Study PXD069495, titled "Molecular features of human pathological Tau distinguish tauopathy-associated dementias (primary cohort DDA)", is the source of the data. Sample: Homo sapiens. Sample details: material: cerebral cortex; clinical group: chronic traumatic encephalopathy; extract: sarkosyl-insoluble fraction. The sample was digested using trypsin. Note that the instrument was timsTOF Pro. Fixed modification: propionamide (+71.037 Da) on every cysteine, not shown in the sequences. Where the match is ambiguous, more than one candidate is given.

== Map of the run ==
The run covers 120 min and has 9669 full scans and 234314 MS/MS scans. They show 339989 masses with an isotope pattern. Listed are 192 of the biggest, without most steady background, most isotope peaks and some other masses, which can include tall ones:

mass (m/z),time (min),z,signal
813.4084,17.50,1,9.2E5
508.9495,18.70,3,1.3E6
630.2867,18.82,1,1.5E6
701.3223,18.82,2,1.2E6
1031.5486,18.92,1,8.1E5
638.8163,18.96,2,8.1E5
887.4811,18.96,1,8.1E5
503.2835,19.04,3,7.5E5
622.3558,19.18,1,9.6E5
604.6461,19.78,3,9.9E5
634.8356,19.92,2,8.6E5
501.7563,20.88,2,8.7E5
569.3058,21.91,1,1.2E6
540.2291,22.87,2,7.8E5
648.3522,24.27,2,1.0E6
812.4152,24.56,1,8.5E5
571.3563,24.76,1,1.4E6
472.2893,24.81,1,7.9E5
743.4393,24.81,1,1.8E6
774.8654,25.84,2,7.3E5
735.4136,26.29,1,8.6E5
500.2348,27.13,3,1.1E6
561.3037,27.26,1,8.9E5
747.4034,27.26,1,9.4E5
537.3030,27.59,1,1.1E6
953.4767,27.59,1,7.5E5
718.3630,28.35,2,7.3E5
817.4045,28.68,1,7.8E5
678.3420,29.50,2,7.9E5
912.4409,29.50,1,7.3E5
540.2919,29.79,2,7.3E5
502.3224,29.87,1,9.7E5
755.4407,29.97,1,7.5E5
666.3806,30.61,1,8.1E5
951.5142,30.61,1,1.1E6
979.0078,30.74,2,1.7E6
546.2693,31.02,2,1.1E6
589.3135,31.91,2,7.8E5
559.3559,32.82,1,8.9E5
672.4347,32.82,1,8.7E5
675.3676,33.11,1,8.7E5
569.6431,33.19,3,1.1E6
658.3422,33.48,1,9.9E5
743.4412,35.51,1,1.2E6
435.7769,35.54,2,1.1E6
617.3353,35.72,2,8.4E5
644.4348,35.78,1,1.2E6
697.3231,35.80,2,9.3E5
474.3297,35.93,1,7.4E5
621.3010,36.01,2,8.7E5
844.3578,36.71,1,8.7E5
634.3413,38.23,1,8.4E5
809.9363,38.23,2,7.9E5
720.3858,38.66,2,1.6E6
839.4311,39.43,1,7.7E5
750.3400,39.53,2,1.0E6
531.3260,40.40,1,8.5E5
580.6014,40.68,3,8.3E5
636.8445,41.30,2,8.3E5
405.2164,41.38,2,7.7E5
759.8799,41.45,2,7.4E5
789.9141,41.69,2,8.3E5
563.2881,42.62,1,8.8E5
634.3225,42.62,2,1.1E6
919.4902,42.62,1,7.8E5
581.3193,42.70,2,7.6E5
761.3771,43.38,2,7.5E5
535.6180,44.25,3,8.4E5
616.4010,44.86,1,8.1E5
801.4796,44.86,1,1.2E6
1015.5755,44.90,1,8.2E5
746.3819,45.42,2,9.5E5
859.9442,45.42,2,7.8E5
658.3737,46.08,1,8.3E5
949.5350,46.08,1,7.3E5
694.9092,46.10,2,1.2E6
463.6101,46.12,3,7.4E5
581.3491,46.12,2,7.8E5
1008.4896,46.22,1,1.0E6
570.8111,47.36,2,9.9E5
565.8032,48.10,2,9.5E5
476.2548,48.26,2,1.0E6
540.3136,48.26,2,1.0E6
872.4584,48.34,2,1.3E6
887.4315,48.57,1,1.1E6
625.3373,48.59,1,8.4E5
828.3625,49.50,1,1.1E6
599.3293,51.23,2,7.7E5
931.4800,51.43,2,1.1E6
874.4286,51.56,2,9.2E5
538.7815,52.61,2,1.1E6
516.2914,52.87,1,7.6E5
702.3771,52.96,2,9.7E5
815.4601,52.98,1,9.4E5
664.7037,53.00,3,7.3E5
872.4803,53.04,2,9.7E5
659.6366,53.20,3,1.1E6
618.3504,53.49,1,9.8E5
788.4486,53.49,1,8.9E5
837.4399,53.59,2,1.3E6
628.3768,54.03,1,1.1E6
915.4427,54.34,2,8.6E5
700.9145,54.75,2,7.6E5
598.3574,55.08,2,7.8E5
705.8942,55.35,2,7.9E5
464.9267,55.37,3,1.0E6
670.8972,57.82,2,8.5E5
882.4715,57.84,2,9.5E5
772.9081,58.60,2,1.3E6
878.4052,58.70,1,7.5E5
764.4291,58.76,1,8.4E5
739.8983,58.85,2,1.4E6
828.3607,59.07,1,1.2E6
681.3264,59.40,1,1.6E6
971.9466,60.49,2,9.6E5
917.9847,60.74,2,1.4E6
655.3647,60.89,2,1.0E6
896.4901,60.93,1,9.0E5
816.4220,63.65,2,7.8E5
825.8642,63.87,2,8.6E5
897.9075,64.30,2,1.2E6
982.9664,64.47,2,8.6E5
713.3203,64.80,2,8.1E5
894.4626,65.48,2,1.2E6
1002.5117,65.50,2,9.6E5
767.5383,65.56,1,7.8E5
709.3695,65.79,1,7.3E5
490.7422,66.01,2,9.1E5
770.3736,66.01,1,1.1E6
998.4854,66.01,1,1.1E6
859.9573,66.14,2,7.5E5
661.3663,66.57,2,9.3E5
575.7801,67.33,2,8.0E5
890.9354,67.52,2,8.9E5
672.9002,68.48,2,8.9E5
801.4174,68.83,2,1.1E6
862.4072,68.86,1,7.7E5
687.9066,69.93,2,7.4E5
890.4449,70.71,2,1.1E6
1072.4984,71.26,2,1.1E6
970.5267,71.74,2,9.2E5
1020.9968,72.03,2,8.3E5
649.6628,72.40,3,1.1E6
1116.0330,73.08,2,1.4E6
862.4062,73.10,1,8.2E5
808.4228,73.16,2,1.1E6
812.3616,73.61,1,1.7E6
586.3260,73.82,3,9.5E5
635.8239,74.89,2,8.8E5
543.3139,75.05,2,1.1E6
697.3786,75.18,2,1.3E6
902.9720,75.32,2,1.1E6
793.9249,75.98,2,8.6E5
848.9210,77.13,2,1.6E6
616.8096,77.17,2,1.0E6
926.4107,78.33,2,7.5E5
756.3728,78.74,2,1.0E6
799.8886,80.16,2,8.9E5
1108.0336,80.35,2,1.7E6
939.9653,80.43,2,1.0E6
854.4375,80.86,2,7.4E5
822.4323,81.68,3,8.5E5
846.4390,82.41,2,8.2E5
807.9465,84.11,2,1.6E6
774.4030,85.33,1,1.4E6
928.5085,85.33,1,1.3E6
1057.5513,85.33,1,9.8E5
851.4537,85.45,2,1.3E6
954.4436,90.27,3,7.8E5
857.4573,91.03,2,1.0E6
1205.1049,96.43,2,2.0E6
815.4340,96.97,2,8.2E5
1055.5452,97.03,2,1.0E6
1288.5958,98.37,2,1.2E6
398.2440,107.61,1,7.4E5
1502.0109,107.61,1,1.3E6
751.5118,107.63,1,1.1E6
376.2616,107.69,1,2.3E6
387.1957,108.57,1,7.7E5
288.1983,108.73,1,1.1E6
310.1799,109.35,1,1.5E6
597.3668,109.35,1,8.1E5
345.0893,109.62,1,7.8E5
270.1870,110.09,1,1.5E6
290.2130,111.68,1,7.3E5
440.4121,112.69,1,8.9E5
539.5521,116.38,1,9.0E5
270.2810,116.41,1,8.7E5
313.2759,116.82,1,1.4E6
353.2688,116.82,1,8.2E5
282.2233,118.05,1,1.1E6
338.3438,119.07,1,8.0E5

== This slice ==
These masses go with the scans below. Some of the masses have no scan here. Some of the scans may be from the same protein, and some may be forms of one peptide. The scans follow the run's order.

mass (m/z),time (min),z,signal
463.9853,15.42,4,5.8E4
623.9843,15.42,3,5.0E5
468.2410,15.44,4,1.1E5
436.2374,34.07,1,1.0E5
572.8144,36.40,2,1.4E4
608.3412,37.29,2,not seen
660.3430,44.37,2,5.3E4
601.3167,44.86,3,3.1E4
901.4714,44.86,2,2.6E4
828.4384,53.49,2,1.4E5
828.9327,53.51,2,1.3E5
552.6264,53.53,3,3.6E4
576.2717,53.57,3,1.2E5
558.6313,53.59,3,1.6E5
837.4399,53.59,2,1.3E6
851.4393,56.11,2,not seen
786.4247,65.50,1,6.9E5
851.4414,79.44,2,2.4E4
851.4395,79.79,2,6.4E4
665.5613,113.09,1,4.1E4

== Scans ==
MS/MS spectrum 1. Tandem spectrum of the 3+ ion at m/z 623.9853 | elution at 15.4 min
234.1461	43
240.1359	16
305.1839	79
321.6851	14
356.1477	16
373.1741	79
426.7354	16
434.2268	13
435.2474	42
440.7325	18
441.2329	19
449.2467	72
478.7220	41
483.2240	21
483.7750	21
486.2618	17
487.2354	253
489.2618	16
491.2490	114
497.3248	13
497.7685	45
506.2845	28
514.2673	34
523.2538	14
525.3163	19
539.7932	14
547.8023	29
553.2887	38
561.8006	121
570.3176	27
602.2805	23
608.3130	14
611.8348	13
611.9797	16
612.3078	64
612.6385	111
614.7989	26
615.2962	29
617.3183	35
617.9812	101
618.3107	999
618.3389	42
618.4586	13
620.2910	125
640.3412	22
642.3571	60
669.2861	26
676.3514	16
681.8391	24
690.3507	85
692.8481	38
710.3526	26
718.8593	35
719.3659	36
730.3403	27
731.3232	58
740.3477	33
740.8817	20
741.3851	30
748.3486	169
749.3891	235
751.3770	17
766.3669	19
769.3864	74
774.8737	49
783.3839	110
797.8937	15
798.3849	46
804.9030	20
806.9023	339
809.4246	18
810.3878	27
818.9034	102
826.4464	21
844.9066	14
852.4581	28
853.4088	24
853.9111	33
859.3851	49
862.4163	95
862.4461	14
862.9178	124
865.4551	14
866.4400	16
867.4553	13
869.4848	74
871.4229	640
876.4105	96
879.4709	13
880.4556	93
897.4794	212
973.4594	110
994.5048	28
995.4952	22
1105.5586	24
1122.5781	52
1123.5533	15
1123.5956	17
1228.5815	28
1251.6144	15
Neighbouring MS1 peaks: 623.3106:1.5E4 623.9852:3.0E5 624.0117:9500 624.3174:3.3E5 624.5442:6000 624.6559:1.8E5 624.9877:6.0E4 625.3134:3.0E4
Identified fragments: [(234.15, "y2"), (305.18, "y3"), (434.23, "y4"), (491.25, "y5"), (620.29, "y6"), (748.35, "y7"), (876.41, "y8"), (973.46, "y9"), (487.24, "y9(2+)"), (1228.58, "y12"), (614.80, "y12(2+)"), (692.85, "y13(2+)"), (749.39, "y14(2+)"), (806.90, "y15(2+)"), (871.42, "y16(2+)"), (373.17, "b3"), (486.26, "b4"), (642.36, "b5"), (321.69, "b5(2+)"), (826.45, "b7"), (897.48, "b8"), (449.25, "b8(2+)"), (497.77, "b9(2+)"), (561.80, "b10(2+)"), (690.35, "b12(2+)"), (718.86, "b13(2+)"), (783.38, "b14(2+)"), (818.90, "b15(2+)"), (862.42, "b16(2+)"), (602.28, "y6-18"), (730.34, "y7-18"), (731.32, "y7-17"), (859.39, "y8-17"), (478.72, "y9-17(2+)"), (740.88, "y14-17(2+)"), (797.89, "y15-18(2+)"), (798.38, "y15-17(2+)"), (862.92, "y16-17(2+)"), (240.14, "b2-18"), (356.15, "b3-17"), (809.42, "b7-17"), (879.47, "b8-18"), (880.46, "b8-17"), (440.73, "b8-17(2+)"), (489.26, "b9-17(2+)"), (1105.56, "b10-17"), (553.29, "b10-17(2+)"), (617.32, "b11-17(2+)"), (681.84, "b12-17(2+)"), (710.35, "b13-17(2+)"), (774.87, "b14-17(2+)"), (810.39, "b15-17(2+)"), (853.41, "b16-18(2+)"), (853.91, "b16-17(2+)"), (869.48, "a8"), (617.98, "precursor-18(3+)"), (618.31, "precursor-17(3+)"), (483.22, "int(PQQE)"), (514.27, "int(EDLR)"), (669.29, "int(PQQEGE)"), (441.23, "b8-17(2+) iso1"), (615.30, "y12(2+) iso1"), (719.37, "b13(2+) iso1"), (741.39, "y14-17(2+) iso1")]
Assignment: KEDLRPSAPQQEGEASK
Probability correct: 99%
From: Gamma-synuclein (SNCG, O76070)

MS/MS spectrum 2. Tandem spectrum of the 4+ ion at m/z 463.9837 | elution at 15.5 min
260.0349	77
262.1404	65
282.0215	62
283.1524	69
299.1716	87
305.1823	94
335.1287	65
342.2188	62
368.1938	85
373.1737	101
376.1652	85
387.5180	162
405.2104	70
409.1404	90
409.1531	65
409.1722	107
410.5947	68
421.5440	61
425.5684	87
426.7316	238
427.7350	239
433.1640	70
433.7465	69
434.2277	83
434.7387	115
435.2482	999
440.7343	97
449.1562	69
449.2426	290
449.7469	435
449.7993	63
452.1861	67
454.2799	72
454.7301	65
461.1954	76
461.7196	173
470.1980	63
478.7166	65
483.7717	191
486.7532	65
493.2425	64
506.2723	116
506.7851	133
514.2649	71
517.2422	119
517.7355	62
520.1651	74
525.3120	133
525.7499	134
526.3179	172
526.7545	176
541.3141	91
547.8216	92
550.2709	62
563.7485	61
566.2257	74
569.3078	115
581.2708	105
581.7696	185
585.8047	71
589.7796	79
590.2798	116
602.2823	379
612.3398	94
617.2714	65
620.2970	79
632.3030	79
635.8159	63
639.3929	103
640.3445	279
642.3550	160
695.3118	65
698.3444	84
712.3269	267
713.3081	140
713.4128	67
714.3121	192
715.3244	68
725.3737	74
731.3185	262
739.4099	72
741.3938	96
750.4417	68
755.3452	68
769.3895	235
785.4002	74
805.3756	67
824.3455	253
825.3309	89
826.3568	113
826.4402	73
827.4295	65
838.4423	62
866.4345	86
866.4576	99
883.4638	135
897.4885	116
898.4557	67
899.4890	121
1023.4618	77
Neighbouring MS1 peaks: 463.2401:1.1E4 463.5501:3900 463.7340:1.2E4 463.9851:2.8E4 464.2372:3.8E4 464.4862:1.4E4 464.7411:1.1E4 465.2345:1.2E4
Relative to scan 1, the neutral mass is about 17.03 Da lighter. Recurring here: that scan's b3, b5, b7, b8, b8(2+), y3, y4 and y6. Shifted by that mass, divided by the ion's charge: scan 1's y7 to 731.32, y9(2+) to 478.72.
Identified fragments: [(305.18, "y3"), (434.23, "y4"), (620.30, "y6"), (731.32, "y7"), (478.72, "y9(2+)"), (373.17, "b3"), (642.36, "b5"), (739.41, "b6"), (826.44, "b7"), (897.49, "b8"), (449.24, "b8(2+)"), (602.28, "y6-18"), (713.31, "y7-18"), (470.20, "y9-17(2+)"), (405.21, "b7-17(2+)"), (440.73, "b8-17(2+)")]
Assignment: KEDLRPSAPQQ(-17.03)EGEASK
Probability correct: 65%
Other candidates: KEDLRPSAPQ(-17.03)QEGEASK (5%)
Same sequence; the site is what is uncertain.
From: Gamma-synuclein (SNCG, O76070), if the peptide is right

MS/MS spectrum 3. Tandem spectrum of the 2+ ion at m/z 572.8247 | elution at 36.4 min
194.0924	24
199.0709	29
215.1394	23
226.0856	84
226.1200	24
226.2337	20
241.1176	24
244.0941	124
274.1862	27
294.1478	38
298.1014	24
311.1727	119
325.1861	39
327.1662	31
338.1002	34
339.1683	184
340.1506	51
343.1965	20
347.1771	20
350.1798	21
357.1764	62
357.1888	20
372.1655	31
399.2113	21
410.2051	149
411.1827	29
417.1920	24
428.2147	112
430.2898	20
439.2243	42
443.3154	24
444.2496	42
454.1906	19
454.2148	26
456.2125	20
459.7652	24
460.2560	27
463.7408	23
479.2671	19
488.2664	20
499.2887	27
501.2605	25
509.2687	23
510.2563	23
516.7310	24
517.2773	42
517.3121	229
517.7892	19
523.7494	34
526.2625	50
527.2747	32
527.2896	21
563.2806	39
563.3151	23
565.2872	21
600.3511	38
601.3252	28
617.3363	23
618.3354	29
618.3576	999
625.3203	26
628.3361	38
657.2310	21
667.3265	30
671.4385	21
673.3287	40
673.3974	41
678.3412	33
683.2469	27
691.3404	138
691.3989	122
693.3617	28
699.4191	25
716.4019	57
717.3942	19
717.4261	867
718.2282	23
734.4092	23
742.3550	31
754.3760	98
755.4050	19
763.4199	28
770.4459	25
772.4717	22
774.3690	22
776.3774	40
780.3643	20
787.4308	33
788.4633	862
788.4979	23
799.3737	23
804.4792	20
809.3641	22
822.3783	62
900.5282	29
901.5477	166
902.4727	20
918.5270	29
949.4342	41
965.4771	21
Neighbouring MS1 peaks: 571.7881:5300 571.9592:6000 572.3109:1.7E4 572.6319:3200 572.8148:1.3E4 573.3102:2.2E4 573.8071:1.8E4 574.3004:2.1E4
Identified fragments: [(274.19, "y2"), (517.31, "y5"), (618.36, "y6"), (717.43, "y7"), (788.46, "y8"), (901.55, "y9"), (244.09, "b2"), (357.18, "b3"), (428.21, "b4"), (527.29, "b5"), (628.34, "b6"), (600.35, "y6-18"), (601.33, "y6-17"), (699.42, "y7-18"), (770.45, "y8-18"), (226.09, "b2-18"), (339.17, "b3-18"), (340.15, "b3-17"), (410.21, "b4-18"), (411.18, "b4-17"), (509.27, "b5-18"), (510.26, "b5-17"), (754.38, "b8-18"), (499.29, "a5"), (343.20, "int(SGVV)")]
Assignment: ENIAVTSGVVR
Probability correct: 99%
From: Gamma-synuclein (SNCG, O76070)

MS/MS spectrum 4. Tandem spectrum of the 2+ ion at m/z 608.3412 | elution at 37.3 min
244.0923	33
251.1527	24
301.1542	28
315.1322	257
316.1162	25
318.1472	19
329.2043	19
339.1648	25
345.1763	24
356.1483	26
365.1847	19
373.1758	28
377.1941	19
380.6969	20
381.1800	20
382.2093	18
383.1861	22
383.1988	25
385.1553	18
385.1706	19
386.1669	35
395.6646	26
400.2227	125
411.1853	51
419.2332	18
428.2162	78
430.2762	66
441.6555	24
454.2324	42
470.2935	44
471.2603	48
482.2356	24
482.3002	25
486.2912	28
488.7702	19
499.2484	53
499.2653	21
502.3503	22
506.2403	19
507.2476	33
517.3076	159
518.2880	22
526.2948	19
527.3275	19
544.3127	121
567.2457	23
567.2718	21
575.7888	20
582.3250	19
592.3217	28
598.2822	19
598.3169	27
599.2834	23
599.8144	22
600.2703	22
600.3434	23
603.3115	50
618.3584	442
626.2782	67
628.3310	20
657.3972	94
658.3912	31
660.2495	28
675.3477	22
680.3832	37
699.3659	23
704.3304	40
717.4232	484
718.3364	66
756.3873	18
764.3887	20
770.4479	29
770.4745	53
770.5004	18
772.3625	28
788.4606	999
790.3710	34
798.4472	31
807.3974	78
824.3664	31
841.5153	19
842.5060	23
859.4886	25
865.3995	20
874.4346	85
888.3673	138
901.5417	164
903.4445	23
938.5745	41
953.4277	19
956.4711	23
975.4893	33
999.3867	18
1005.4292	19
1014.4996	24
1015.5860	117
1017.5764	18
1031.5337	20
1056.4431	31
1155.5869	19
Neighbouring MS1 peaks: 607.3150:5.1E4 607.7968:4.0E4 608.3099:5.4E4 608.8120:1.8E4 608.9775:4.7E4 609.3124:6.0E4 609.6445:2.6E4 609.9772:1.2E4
Relative to scan 3, this peptide measures about 71.03 Da heavier. The peaks in common include scan 3's y5, y6, y7, y8 and y9. Shifted by that mass: scan 3's b2 to 315.13 (b3 here), b3 to 428.22 (b4 here), b4 to 499.25 (b5 here), b5 to 598.32 (b6 here), b6 to 699.37 (b7 here).
Identified fragments: [(430.28, "y4"), (517.31, "y5"), (618.36, "y6"), (717.42, "y7"), (788.46, "y8"), (901.54, "y9"), (1015.59, "y10"), (315.13, "b3"), (428.22, "b4"), (499.25, "b5"), (598.32, "b6"), (699.37, "b7"), (600.34, "y6-18"), (770.45, "y8-18"), (411.19, "b4-17"), (244.09, "int(EN)"), (345.18, "int(VTSG)")]
Assignment: AENIAVTSGVVR
Probability correct: 99%
From: Gamma-synuclein (SNCG, O76070)

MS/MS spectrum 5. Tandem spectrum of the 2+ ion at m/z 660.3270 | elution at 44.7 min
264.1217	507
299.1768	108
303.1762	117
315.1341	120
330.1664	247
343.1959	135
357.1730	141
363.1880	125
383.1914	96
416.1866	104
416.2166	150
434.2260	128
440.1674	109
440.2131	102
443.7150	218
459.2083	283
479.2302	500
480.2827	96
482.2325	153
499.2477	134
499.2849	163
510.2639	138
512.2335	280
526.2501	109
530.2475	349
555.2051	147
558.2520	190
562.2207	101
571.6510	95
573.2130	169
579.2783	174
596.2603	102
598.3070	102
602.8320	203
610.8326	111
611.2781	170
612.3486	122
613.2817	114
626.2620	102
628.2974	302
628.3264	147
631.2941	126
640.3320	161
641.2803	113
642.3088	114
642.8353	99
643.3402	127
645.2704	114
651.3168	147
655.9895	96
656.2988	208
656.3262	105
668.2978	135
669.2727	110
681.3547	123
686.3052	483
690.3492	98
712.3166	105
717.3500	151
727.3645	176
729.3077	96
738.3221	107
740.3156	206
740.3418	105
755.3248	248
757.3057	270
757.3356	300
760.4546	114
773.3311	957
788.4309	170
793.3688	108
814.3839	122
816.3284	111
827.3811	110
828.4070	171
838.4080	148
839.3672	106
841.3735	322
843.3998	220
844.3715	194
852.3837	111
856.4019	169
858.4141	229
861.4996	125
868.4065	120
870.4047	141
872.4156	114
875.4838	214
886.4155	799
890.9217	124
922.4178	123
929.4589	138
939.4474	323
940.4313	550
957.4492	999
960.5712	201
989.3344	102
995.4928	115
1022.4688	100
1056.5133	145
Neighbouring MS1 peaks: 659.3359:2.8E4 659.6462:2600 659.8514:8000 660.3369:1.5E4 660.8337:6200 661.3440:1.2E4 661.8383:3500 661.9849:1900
Identified fragments: [(264.12, "y3"), (363.19, "y4"), (434.23, "y5"), (330.17, "b3"), (459.21, "b4"), (530.25, "b5"), (773.33, "b7"), (886.42, "b8"), (957.45, "b9"), (1056.51, "b10"), (416.22, "y5-18"), (643.34, "y7-18"), (512.23, "b5-18"), (641.28, "b6-18"), (755.32, "b7-18"), (868.41, "b8-18"), (939.45, "b9-18"), (940.43, "b9-17"), (929.46, "a9"), (651.32, "precursor-18(2+)")]
Assignment: TVEEAENIAVTSG
Probability correct: 99%
From: Gamma-synuclein (SNCG, O76070)

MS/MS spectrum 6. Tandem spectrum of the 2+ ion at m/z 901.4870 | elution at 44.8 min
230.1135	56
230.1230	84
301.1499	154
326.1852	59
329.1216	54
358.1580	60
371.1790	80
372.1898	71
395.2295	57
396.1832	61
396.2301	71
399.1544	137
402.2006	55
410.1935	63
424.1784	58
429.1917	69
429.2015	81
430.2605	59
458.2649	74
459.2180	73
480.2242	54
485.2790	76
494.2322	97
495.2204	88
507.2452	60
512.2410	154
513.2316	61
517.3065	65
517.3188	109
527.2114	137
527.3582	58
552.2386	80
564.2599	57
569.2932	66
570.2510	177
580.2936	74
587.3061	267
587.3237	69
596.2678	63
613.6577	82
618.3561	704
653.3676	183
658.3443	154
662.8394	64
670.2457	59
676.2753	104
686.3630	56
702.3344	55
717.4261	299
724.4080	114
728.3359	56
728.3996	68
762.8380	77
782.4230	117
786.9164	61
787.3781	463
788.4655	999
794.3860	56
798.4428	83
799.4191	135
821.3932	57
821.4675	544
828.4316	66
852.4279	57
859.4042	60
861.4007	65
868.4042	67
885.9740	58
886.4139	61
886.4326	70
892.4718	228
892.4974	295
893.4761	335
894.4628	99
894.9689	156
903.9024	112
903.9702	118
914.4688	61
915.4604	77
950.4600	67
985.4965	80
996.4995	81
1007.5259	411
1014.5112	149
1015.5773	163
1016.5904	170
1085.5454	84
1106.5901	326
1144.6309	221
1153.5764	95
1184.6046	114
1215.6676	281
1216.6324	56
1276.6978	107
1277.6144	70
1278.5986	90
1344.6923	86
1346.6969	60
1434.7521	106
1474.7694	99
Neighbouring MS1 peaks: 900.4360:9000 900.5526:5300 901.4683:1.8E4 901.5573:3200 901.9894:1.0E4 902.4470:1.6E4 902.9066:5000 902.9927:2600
Against scan 4, this peptide measures about 586.29 Da heavier. The peaks in common include scan 4's y5, y6, y7, y8 and y10. Moved by the same mass: scan 4's b4 to 1014.51 (b9 here), b5 to 1085.55 (b10 here), b6 to 1184.60 (b11 here).
Identified fragments: [(517.31, "y5"), (618.36, "y6"), (717.43, "y7"), (788.47, "y8"), (1015.58, "y10"), (1144.63, "y11"), (1215.67, "y12"), (1344.69, "y13"), (786.92, "y15(2+)"), (458.26, "b4"), (587.31, "b5"), (658.34, "b6"), (787.38, "b7"), (1014.51, "b9"), (1085.55, "b10"), (1184.60, "b11"), (828.43, "y16-18(2+)"), (569.29, "b5-18"), (996.50, "b9-18"), (892.47, "precursor-18(2+)"), (358.16, "int(VEE)")]
Assignment: KTVEEAENIAVTSGVVR
Probability correct: 99%
From: Gamma-synuclein (SNCG, O76070)

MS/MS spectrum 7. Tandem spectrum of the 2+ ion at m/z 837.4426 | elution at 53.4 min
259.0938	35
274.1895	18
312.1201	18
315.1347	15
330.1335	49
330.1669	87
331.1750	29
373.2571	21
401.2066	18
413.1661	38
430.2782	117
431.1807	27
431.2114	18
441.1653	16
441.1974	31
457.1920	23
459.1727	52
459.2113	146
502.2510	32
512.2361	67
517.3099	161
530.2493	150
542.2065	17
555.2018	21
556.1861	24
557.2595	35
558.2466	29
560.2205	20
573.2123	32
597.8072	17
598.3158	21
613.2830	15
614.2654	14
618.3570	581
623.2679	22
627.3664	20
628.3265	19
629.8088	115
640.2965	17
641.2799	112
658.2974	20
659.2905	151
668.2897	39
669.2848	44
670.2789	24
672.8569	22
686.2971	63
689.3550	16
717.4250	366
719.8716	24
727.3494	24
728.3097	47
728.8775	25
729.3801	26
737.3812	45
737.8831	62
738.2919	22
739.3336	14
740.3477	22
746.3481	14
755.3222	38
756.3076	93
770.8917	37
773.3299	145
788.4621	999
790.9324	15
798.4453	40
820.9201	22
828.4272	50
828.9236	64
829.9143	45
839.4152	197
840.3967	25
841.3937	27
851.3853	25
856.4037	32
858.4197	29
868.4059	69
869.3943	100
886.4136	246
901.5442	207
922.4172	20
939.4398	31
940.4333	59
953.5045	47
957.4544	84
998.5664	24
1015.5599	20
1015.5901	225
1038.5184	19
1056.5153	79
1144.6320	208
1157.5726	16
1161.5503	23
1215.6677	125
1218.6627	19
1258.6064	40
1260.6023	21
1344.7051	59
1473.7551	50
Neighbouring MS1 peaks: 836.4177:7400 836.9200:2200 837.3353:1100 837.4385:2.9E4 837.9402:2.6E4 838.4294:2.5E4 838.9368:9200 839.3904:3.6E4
Relative to scan 6, the neutral mass is about 128.09 Da lighter. Recurring here: that scan's y5, y6, y7, y8, y10, y11, y12 and y13. Moved by the same mass: that scan's b4 to 330.17 (b3 here), b5 to 459.21 (b4 here), b6 to 530.25 (b5 here), b7 to 659.29 (b6 here), b9 to 886.41 (b8 here).
Identified fragments: [(274.19, "y2"), (373.26, "y3"), (430.28, "y4"), (517.31, "y5"), (618.36, "y6"), (717.43, "y7"), (788.46, "y8"), (901.54, "y9"), (1015.59, "y10"), (1144.63, "y11"), (1215.67, "y12"), (1344.71, "y13"), (672.86, "y13(2+)"), (1473.76, "y14"), (737.38, "y14(2+)"), (330.17, "b3"), (459.21, "b4"), (530.25, "b5"), (659.29, "b6"), (773.33, "b7"), (886.41, "b8"), (957.45, "b9"), (1056.52, "b10"), (1157.57, "b11"), (998.57, "y10-17"), (728.88, "y14-17(2+)"), (441.20, "b4-18"), (512.24, "b5-18"), (641.28, "b6-18"), (755.32, "b7-18"), (756.31, "b7-17"), (868.41, "b8-18"), (869.39, "b8-17"), (939.44, "b9-18"), (940.43, "b9-17"), (1038.52, "b10-18"), (431.21, "a4"), (502.25, "a5"), (858.42, "a8"), (828.43, "precursor-18(2+)"), (828.92, "precursor-17(2+)"), (259.09, "int(EE)"), (459.17, "int(EEAE)"), (729.38, "y14-17(2+) iso1"), (737.88, "y14(2+) iso1")]
Assignment: TVEEAENIAVTSGVVR
Probability correct: 99%
From: Gamma-synuclein (SNCG, O76070)

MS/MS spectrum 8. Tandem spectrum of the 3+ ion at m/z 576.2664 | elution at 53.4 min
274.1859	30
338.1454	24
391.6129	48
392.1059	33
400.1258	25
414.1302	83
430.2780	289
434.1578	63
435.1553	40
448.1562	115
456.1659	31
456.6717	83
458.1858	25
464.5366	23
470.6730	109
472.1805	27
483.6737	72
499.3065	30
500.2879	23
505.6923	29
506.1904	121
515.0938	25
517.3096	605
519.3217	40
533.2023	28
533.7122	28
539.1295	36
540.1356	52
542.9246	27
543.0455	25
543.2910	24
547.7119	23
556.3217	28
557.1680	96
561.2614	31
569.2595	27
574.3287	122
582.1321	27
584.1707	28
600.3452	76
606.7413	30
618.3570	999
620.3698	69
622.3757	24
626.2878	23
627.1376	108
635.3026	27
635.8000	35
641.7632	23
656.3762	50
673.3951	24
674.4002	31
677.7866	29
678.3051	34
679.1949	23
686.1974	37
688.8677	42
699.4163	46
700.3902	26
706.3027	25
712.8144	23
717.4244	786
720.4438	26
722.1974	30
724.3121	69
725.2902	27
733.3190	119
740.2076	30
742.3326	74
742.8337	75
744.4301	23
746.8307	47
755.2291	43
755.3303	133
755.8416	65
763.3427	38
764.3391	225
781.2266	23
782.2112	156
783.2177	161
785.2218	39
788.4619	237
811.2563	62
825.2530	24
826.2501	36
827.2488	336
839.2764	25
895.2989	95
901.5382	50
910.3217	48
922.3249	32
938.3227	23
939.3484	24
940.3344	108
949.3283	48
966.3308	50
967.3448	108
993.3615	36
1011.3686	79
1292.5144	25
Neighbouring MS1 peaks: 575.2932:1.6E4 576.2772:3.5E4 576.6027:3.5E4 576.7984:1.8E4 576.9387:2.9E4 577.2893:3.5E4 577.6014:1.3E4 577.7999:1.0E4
Identified fragments: [(274.19, "y2"), (430.28, "y4"), (517.31, "y5"), (618.36, "y6"), (717.42, "y7"), (788.46, "y8"), (901.54, "y9"), (826.25, "b7"), (500.29, "y5-17"), (600.35, "y6-18"), (699.42, "y7-18"), (755.33, "y14-17(2+)")]
Assignment: TVEEAENIAVTSGVVR and an iron(III) ion in place of three protons (+52.911 Da), position not fixed by the fragments
Probability correct: 40%
From: Gamma-synuclein (SNCG, O76070), if the peptide is right

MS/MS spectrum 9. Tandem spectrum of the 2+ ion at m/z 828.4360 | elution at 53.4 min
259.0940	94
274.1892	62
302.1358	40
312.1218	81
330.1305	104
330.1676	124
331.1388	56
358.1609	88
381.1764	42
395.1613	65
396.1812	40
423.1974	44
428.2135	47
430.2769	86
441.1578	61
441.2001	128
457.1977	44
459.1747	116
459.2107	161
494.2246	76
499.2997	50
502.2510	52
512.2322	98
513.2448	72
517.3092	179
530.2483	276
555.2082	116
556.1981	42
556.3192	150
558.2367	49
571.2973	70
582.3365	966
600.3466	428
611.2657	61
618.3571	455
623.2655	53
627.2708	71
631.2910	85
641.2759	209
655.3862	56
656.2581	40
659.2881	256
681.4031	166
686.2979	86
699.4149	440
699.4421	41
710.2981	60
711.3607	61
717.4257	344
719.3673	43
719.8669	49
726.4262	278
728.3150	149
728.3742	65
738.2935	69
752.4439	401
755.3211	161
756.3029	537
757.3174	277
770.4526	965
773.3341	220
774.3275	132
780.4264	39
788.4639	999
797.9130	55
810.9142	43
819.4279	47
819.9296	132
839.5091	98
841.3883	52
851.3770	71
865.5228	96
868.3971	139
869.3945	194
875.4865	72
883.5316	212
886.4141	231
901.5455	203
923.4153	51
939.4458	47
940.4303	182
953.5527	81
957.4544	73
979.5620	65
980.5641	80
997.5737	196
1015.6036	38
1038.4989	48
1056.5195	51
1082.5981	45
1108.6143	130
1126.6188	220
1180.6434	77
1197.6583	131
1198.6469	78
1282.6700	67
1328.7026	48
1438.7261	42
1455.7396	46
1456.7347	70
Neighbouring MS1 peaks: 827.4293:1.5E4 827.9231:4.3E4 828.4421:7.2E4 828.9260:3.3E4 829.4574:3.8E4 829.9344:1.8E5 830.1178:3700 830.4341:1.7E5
Against scan 7, the neutral mass is about 18.01 Da lighter. Shared peaks include scan 7's b6, b7, b8, b9, b10, y2, y4 and y5. Shifted by that mass: that scan's y6 to 600.35, y7 to 699.41, y8 to 770.45, y9 to 883.53, y10 to 997.57.
Identified fragments: [(274.19, "y2"), (430.28, "y4"), (517.31, "y5"), (600.35, "y6"), (699.41, "y7"), (770.45, "y8"), (883.53, "y9"), (997.57, "y10"), (499.30, "y10(2+)"), (1126.62, "y11"), (1197.66, "y12"), (1455.74, "y14"), (728.37, "y14(2+)"), (330.17, "b3"), (459.21, "b4"), (530.25, "b5"), (659.29, "b6"), (773.33, "b7"), (886.41, "b8"), (957.45, "b9"), (1056.52, "b10"), (582.34, "y6-18"), (681.40, "y7-18"), (752.44, "y8-18"), (865.52, "y9-18"), (979.56, "y10-18"), (980.56, "y10-17"), (1108.61, "y11-18"), (1180.64, "y12-17"), (1438.73, "y14-17"), (719.37, "y14-18(2+)"), (719.87, "y14-17(2+)"), (441.20, "b4-18"), (512.23, "b5-18"), (641.28, "b6-18"), (755.32, "b7-18"), (756.30, "b7-17"), (868.40, "b8-18"), (869.39, "b8-17"), (939.45, "b9-18"), (940.43, "b9-17"), (1038.50, "b10-18"), (502.25, "a5"), (631.29, "a6"), (819.43, "precursor-18(2+)"), (819.93, "precursor-17(2+)"), (259.09, "int(EE)"), (312.12, "int(EEA-18)"), (330.13, "int(EEA)"), (358.16, "int(VEE)"), (428.21, "int(AENI)"), (459.17, "int(EEAE)"), (1456.73, "y14 iso1")]
Assignment: TVEEAENIAVT(-18.01)SGVVR
Probability correct: 75%
Other candidates: TVEEAENIAVTS(-18.01)GVVR (15%)
Same sequence; the site is what is uncertain.
From: Gamma-synuclein (SNCG, O76070)

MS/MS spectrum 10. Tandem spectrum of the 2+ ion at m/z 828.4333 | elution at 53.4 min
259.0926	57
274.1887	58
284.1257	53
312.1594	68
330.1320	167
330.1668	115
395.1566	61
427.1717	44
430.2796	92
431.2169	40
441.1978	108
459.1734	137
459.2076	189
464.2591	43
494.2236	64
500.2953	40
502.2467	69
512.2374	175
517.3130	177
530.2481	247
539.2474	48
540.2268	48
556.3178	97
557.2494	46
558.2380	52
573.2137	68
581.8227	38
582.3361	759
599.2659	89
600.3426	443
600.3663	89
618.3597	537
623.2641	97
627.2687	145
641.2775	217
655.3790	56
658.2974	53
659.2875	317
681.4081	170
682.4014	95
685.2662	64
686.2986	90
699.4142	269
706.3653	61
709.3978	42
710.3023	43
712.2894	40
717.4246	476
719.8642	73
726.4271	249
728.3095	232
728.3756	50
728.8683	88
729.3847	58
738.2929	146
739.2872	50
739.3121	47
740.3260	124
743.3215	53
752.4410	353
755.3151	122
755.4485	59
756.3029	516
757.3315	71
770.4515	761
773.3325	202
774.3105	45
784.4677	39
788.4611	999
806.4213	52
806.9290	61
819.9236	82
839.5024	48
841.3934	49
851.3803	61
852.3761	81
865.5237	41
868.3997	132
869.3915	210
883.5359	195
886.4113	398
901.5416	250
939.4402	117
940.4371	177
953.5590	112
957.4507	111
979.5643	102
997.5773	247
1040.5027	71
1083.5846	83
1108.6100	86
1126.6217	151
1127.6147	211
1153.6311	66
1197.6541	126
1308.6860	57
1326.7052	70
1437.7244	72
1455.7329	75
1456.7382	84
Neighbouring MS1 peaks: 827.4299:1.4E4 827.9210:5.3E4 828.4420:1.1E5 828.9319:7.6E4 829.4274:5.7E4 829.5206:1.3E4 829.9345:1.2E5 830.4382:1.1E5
Compared with scan 7, the neutral mass is about 18.02 Da lighter. Shared peaks include that scan's b5, b6, b7, b8, b9, y2, y4 and y5. Shifted by that mass: scan 7's y6 to 600.34, y7 to 699.41, y8 to 770.45, y9 to 883.54, y10 to 997.58.
Identified fragments: [(274.19, "y2"), (430.28, "y4"), (517.31, "y5"), (600.34, "y6"), (699.41, "y7"), (770.45, "y8"), (883.54, "y9"), (997.58, "y10"), (1126.62, "y11"), (1197.65, "y12"), (1326.71, "y13"), (1455.73, "y14"), (728.38, "y14(2+)"), (330.17, "b3"), (459.21, "b4"), (530.25, "b5"), (659.29, "b6"), (773.33, "b7"), (886.41, "b8"), (957.45, "b9"), (582.34, "y6-18"), (681.41, "y7-18"), (752.44, "y8-18"), (865.52, "y9-18"), (979.56, "y10-18"), (1108.61, "y11-18"), (1308.69, "y13-18"), (1437.72, "y14-18"), (719.86, "y14-17(2+)"), (312.16, "b3-18"), (441.20, "b4-18"), (512.24, "b5-18"), (641.28, "b6-18"), (755.32, "b7-18"), (756.30, "b7-17"), (868.40, "b8-18"), (869.39, "b8-17"), (939.44, "b9-18"), (940.44, "b9-17"), (431.22, "a4"), (502.25, "a5"), (819.92, "precursor-17(2+)"), (259.09, "int(EE)"), (330.13, "int(EEA)"), (459.17, "int(EEAE)"), (1456.74, "y14 iso1")]
Assignment: TVEEAENIAVT(-18.01)SGVVR
Probability correct: 85%
From: Gamma-synuclein (SNCG, O76070)

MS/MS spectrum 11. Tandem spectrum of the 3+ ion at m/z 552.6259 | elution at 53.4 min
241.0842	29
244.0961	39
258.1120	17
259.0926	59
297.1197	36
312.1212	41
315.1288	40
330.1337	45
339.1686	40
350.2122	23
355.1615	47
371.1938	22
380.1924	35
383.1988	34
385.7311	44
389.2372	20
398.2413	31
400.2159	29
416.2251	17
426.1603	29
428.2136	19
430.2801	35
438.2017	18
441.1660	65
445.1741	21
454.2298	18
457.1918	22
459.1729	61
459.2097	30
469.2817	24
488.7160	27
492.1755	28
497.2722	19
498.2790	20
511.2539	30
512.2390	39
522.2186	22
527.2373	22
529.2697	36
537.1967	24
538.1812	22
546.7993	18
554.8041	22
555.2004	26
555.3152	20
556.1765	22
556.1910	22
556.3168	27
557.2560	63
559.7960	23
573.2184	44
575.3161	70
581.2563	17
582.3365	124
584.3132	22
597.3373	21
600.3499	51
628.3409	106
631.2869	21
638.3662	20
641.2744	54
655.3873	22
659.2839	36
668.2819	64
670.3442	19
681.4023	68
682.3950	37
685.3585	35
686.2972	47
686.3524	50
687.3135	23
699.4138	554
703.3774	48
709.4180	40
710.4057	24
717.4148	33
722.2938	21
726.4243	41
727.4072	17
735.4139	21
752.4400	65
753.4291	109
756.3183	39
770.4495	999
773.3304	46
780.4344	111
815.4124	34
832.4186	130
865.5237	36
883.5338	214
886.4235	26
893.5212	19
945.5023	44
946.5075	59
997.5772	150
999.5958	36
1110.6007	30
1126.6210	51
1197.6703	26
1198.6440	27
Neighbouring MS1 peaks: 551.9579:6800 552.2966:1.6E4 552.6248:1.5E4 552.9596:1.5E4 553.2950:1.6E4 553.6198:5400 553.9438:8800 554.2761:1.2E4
Same neutral mass as scan 10, in a different charge state and at about the same time. Shared peaks include that scan's y4, y6, y7, y8, y9, y10, y11 and y12.
Identified fragments: [(430.28, "y4"), (600.35, "y6"), (699.41, "y7"), (350.21, "y7(2+)"), (770.45, "y8"), (385.73, "y8(2+)"), (883.53, "y9"), (997.58, "y10"), (1126.62, "y11"), (1197.67, "y12"), (459.21, "b4"), (659.28, "b6"), (773.33, "b7"), (886.42, "b8"), (582.34, "y6-18"), (681.40, "y7-18"), (682.40, "y7-17"), (752.44, "y8-18"), (753.43, "y8-17"), (865.52, "y9-18"), (554.80, "y11-18(2+)"), (512.24, "b5-18"), (641.27, "b6-18"), (756.32, "b7-17"), (241.08, "int(EE-18)"), (259.09, "int(EE)"), (297.12, "int(AEN-18)"), (315.13, "int(AEN)"), (398.24, "int(NIAV)"), (428.21, "int(AENI)"), (459.17, "int(EEAE)")]
Assignment: TVEEAENIAVT(-18.01)SGVVR
Probability correct: 50%
Other candidates: TVEEAENIAVTS(-18.01)GVVR (35%)
Same sequence; the site is what is uncertain.
From: Gamma-synuclein (SNCG, O76070)

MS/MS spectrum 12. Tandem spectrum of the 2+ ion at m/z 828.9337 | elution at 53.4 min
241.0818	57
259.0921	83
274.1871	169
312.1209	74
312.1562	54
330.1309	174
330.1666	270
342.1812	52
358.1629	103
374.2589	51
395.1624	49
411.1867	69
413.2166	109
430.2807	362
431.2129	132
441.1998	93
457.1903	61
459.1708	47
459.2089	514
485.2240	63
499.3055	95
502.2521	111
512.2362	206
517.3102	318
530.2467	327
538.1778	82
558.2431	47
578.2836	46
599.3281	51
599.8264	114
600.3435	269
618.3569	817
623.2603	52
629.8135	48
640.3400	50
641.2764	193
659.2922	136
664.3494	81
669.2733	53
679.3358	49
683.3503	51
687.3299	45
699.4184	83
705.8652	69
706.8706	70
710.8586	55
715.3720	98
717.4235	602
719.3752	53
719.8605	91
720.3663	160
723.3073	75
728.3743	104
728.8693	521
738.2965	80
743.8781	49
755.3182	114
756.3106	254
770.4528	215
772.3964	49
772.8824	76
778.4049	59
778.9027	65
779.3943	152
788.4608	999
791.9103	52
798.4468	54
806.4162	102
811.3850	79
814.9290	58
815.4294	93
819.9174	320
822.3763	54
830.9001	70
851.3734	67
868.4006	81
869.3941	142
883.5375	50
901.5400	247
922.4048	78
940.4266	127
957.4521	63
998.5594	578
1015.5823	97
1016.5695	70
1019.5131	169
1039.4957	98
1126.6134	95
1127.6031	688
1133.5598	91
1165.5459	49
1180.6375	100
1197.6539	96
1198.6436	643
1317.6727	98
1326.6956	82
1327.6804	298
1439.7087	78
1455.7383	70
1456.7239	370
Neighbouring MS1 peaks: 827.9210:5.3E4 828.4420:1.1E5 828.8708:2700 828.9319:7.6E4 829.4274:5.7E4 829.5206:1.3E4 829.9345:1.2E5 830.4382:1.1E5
Relative to scan 7, the neutral mass is about 17.02 Da lighter. Shared peaks include scan 7's b6, y2, y4, y5, y6, y7, y8 and y9. Shifted by that mass: scan 7's b7 to 756.31, b8 to 869.39, b9 to 940.43, b10 to 1039.50, y10 to 998.56.
Identified fragments: [(274.19, "y2"), (430.28, "y4"), (517.31, "y5"), (618.36, "y6"), (717.42, "y7"), (788.46, "y8"), (901.54, "y9"), (998.56, "y10"), (1127.60, "y11"), (1198.64, "y12"), (599.83, "y12(2+)"), (1327.68, "y13"), (664.35, "y13(2+)"), (1456.72, "y14"), (728.87, "y14(2+)"), (778.40, "y15(2+)"), (330.17, "b3"), (459.21, "b4"), (530.25, "b5"), (659.29, "b6"), (756.31, "b7"), (869.39, "b8"), (940.43, "b9"), (1039.50, "b10"), (499.31, "y5-18"), (600.34, "y6-18"), (699.42, "y7-18"), (770.45, "y8-18"), (883.54, "y9-18"), (1180.64, "y12-18"), (1439.71, "y14-17"), (719.86, "y14-18(2+)"), (720.37, "y14-17(2+)"), (312.16, "b3-18"), (441.20, "b4-18"), (512.24, "b5-18"), (641.28, "b6-18"), (738.30, "b7-18"), (851.37, "b8-18"), (922.40, "b9-18"), (431.21, "a4"), (502.25, "a5"), (819.92, "precursor-18(2+)"), (241.08, "int(EE-18)"), (259.09, "int(EE)"), (312.12, "int(EEA-18)"), (330.13, "int(EEA)"), (358.16, "int(VEE)"), (411.19, "int(AEN(-17.03)I)"), (459.17, "int(EEAE)"), (778.90, "y15(2+) iso1")]
Assignment: TVEEAEN(-17.03)IAVTSGVVR
Probability correct: 75%
From: Gamma-synuclein (SNCG, O76070), if the peptide is right

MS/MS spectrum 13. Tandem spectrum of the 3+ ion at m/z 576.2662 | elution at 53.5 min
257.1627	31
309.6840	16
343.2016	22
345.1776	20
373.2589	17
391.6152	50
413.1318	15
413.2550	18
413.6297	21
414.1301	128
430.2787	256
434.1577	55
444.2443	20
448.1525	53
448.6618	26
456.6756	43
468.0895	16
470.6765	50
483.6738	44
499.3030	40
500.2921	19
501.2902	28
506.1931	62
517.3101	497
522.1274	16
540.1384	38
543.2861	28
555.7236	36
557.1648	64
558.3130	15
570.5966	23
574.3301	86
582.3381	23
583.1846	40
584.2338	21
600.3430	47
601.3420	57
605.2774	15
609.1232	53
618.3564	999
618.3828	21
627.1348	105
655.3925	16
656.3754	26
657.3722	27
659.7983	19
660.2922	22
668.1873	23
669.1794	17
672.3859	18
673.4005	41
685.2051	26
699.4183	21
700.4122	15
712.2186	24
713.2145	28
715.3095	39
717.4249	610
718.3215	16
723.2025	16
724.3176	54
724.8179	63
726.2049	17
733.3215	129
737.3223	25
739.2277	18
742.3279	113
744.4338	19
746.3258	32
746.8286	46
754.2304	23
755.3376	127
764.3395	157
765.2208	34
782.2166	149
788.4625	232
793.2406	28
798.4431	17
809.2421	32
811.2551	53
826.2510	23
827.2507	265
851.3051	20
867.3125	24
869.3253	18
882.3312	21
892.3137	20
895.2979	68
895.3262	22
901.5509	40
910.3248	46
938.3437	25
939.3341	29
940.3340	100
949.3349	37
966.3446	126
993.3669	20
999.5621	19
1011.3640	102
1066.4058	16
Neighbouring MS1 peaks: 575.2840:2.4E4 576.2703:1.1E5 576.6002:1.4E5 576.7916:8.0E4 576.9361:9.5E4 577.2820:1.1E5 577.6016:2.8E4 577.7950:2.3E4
Identified fragments: [(373.26, "y3"), (430.28, "y4"), (517.31, "y5"), (618.36, "y6"), (309.68, "y6(2+)"), (717.42, "y7"), (788.46, "y8"), (901.55, "y9"), (826.25, "b7"), (939.33, "b8"), (257.16, "y2-17"), (413.26, "y4-17"), (499.30, "y5-18"), (500.29, "y5-17"), (600.34, "y6-18"), (601.34, "y6-17"), (699.42, "y7-18"), (700.41, "y7-17"), (755.34, "y14-17(2+)"), (570.60, "precursor-17(3+)"), (343.20, "int(SGVV)"), (345.18, "int(VTSG)")]
Assignment: TVEEAENIAVTSGVVR, carrying an iron(III) ion in place of three protons (+52.911 Da) at an undetermined site
Probability correct: 40%
From: Gamma-synuclein (SNCG, O76070), if the peptide is right

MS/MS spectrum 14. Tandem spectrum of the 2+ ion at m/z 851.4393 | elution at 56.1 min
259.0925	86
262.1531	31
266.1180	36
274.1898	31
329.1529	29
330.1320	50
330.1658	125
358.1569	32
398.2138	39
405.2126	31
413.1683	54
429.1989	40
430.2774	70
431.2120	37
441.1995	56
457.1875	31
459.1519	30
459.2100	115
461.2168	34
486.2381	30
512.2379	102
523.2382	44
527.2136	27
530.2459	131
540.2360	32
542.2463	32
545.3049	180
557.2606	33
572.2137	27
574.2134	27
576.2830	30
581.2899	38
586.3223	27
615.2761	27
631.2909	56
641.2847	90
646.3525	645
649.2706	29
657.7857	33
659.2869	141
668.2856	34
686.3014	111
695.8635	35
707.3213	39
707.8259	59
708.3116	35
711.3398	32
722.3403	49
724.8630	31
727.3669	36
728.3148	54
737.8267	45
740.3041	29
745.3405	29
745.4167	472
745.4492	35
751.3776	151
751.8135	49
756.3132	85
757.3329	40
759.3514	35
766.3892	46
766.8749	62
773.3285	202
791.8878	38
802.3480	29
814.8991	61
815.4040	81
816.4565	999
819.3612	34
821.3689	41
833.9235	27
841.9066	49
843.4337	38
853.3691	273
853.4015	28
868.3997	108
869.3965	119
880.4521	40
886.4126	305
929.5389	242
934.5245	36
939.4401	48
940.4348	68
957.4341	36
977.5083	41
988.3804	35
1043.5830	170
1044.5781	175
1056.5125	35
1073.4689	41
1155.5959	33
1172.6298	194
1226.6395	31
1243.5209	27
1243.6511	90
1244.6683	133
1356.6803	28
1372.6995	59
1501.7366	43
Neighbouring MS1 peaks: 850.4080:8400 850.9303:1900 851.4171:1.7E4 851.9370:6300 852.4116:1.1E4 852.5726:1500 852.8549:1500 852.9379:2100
Relative to scan 7, this peptide measures about 27.99 Da heavier. The peaks in common include scan 7's b4, b5, b6, b7, b8, b10, y2 and y4. Moved by the same mass: that scan's y5 to 545.30, y6 to 646.35, y7 to 745.42, y8 to 816.46, y9 to 929.54.
Identified fragments: [(274.19, "y2"), (430.28, "y4"), (545.30, "y5"), (646.35, "y6"), (745.42, "y7"), (816.46, "y8"), (929.54, "y9"), (1043.58, "y10"), (1172.63, "y11"), (1243.65, "y12"), (1372.70, "y13"), (1501.74, "y14"), (751.38, "y14(2+)"), (330.17, "b3"), (459.21, "b4"), (530.25, "b5"), (659.29, "b6"), (773.33, "b7"), (886.41, "b8"), (1056.51, "b10"), (1155.60, "y11-17"), (1226.64, "y12-17"), (441.20, "b4-18"), (512.24, "b5-18"), (641.28, "b6-18"), (756.31, "b7-17"), (868.40, "b8-18"), (869.40, "b8-17"), (939.44, "b9-18"), (940.43, "b9-17"), (431.21, "a4"), (631.29, "a6"), (745.34, "a7"), (259.09, "int(EE)"), (330.13, "int(EEA)"), (429.20, "int(VEEA)"), (1044.58, "y10 iso1")]
Assignment: TVEEAENIAVTS(+27.99)GVVR
Probability correct: 90%
From: Gamma-synuclein (SNCG, O76070)

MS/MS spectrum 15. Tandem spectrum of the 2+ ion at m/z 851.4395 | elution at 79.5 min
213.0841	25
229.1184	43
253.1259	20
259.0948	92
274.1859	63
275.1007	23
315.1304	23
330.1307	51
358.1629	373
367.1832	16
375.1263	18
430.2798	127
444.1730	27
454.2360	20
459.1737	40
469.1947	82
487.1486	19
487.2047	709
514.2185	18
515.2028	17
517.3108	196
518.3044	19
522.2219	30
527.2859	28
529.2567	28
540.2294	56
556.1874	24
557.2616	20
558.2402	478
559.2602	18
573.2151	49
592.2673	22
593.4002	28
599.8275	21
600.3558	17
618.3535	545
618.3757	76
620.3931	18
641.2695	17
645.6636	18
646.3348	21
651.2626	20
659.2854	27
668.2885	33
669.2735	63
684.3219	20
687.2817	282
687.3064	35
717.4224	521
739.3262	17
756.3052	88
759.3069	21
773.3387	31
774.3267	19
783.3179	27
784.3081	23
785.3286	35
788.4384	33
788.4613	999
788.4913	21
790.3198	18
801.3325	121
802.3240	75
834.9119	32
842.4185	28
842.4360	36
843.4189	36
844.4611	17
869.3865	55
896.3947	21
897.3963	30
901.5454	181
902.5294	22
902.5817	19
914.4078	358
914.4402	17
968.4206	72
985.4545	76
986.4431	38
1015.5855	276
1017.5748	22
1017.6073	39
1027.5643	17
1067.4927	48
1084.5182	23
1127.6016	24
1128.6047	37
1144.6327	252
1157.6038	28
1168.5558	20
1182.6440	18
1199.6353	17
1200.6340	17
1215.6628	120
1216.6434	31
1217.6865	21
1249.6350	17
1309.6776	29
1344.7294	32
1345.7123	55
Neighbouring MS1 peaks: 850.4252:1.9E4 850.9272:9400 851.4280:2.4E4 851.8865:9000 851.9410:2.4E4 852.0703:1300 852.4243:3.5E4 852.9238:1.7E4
Against scan 7, the neutral mass is about 27.99 Da heavier. Shared peaks include scan 7's y6, y7, y8, y9, y10, y11, y12 and y13. Moved by the same mass: scan 7's b3 to 358.16, b4 to 487.20, b5 to 558.24, b6 to 687.28, b7 to 801.33.
Identified fragments: [(274.19, "y2"), (430.28, "y4"), (517.31, "y5"), (618.35, "y6"), (717.42, "y7"), (788.46, "y8"), (901.55, "y9"), (1015.59, "y10"), (1144.63, "y11"), (1215.66, "y12"), (1344.73, "y13"), (229.12, "b2"), (358.16, "b3"), (487.20, "b4"), (558.24, "b5"), (687.28, "b6"), (801.33, "b7"), (914.41, "b8"), (985.45, "b9"), (1084.52, "b10"), (600.36, "y6-18"), (1127.60, "y11-17"), (599.83, "y12-17(2+)"), (469.19, "b4-18"), (540.23, "b5-18"), (669.27, "b6-18"), (783.32, "b7-18"), (784.31, "b7-17"), (896.39, "b8-18"), (897.40, "b8-17"), (968.42, "b9-17"), (1067.49, "b10-17"), (1168.56, "b11-17"), (659.29, "a6"), (842.44, "precursor-18(2+)"), (259.09, "int(EE)"), (315.13, "int(AEN)"), (330.13, "int(EEA)"), (444.17, "int(EAEN)"), (459.17, "int(EEAE)")]
Assignment: (+27.99)-TVEEAENIAVTSGVVR
Probability correct: 90%
From: Gamma-synuclein (SNCG, O76070)

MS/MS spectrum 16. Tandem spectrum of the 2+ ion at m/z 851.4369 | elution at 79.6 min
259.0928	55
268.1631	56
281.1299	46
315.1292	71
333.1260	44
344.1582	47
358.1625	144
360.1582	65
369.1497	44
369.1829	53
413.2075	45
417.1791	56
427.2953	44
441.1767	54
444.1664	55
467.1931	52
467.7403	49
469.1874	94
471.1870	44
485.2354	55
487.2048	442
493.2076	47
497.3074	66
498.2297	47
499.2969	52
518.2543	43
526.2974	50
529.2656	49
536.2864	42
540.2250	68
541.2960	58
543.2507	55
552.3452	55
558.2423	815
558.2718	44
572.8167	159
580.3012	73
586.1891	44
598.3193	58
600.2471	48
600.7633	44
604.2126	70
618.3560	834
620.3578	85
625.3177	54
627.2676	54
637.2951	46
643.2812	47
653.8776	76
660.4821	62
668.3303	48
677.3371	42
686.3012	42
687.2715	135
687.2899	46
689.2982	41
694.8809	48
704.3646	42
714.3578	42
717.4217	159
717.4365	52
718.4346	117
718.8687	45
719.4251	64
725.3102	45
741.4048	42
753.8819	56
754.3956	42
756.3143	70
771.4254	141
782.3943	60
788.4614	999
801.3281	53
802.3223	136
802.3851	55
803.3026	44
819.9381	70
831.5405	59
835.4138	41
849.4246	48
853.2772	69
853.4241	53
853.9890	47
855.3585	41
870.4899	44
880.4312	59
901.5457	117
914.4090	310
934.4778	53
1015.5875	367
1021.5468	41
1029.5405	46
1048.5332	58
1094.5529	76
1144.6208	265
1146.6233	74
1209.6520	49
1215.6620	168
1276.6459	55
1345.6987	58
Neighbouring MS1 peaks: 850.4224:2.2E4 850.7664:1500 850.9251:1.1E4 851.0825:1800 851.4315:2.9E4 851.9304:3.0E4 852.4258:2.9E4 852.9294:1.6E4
Same precursor as scan 15 and at about the same time. Recurring here: that scan's b8, y6, y7, y8, y9, y10, y11 and y12.
Identified fragments: [(618.36, "y6"), (717.42, "y7"), (788.46, "y8"), (901.55, "y9"), (1015.59, "y10"), (1144.62, "y11"), (572.82, "y11(2+)"), (1215.66, "y12"), (358.16, "b3"), (487.20, "b4"), (558.24, "b5"), (687.29, "b6"), (801.33, "b7"), (914.41, "b8"), (499.30, "y5-18"), (771.43, "y8-17"), (469.19, "b4-18"), (540.23, "b5-18"), (259.09, "int(EE)"), (315.13, "int(AEN)")]
Assignment: (+27.99)-TVEEAENIAVTSGVVR
Probability correct: 90%
From: Gamma-synuclein (SNCG, O76070)

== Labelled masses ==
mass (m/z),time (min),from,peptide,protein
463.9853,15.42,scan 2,KEDLRPSAPQQ(-17.03)EGEASK (uncertain),"SNCG, if the peptide is right"
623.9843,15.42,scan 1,KEDLRPSAPQQEGEASK,SNCG
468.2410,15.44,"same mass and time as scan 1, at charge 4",KEDLRPSAPQQEGEASK,SNCG
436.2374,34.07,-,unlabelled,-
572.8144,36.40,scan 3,ENIAVTSGVVR,SNCG
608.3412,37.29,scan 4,AENIAVTSGVVR,SNCG
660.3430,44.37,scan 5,TVEEAENIAVTSG,SNCG
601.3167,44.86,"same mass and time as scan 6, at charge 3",KTVEEAENIAVTSGVVR,SNCG
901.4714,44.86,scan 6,KTVEEAENIAVTSGVVR,SNCG
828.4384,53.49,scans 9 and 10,TVEEAENIAVT(-18.01)SGVVR,SNCG
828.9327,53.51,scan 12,TVEEAEN(-17.03)IAVTSGVVR (uncertain),"SNCG, if the peptide is right"
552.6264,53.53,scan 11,TVEEAENIAVT(-18.01)SGVVR (site uncertain),SNCG
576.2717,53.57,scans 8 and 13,"TVEEAENIAVTSGVVR plus an iron(III) ion in place of three protons (+52.911 Da), site not determined (only a guess)","SNCG, if the peptide is right"
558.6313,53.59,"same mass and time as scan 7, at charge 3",TVEEAENIAVTSGVVR,SNCG
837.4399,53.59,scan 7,TVEEAENIAVTSGVVR,SNCG
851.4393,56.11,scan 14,TVEEAENIAVTS(+27.99)GVVR,SNCG
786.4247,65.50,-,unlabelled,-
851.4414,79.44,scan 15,(+27.99)-TVEEAENIAVTSGVVR,SNCG
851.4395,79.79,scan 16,(+27.99)-TVEEAENIAVTSGVVR,SNCG
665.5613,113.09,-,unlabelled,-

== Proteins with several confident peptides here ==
- Scans 1, 3, 4, 5, 6, 7, 9, 10, 11, 14, 15 and 16: 6 peptides of Gamma-synuclein (SNCG, O76070). These scans cover residues 80-113 of its 127 residues. Scans 2, 8, 12 and 13 may belong here too.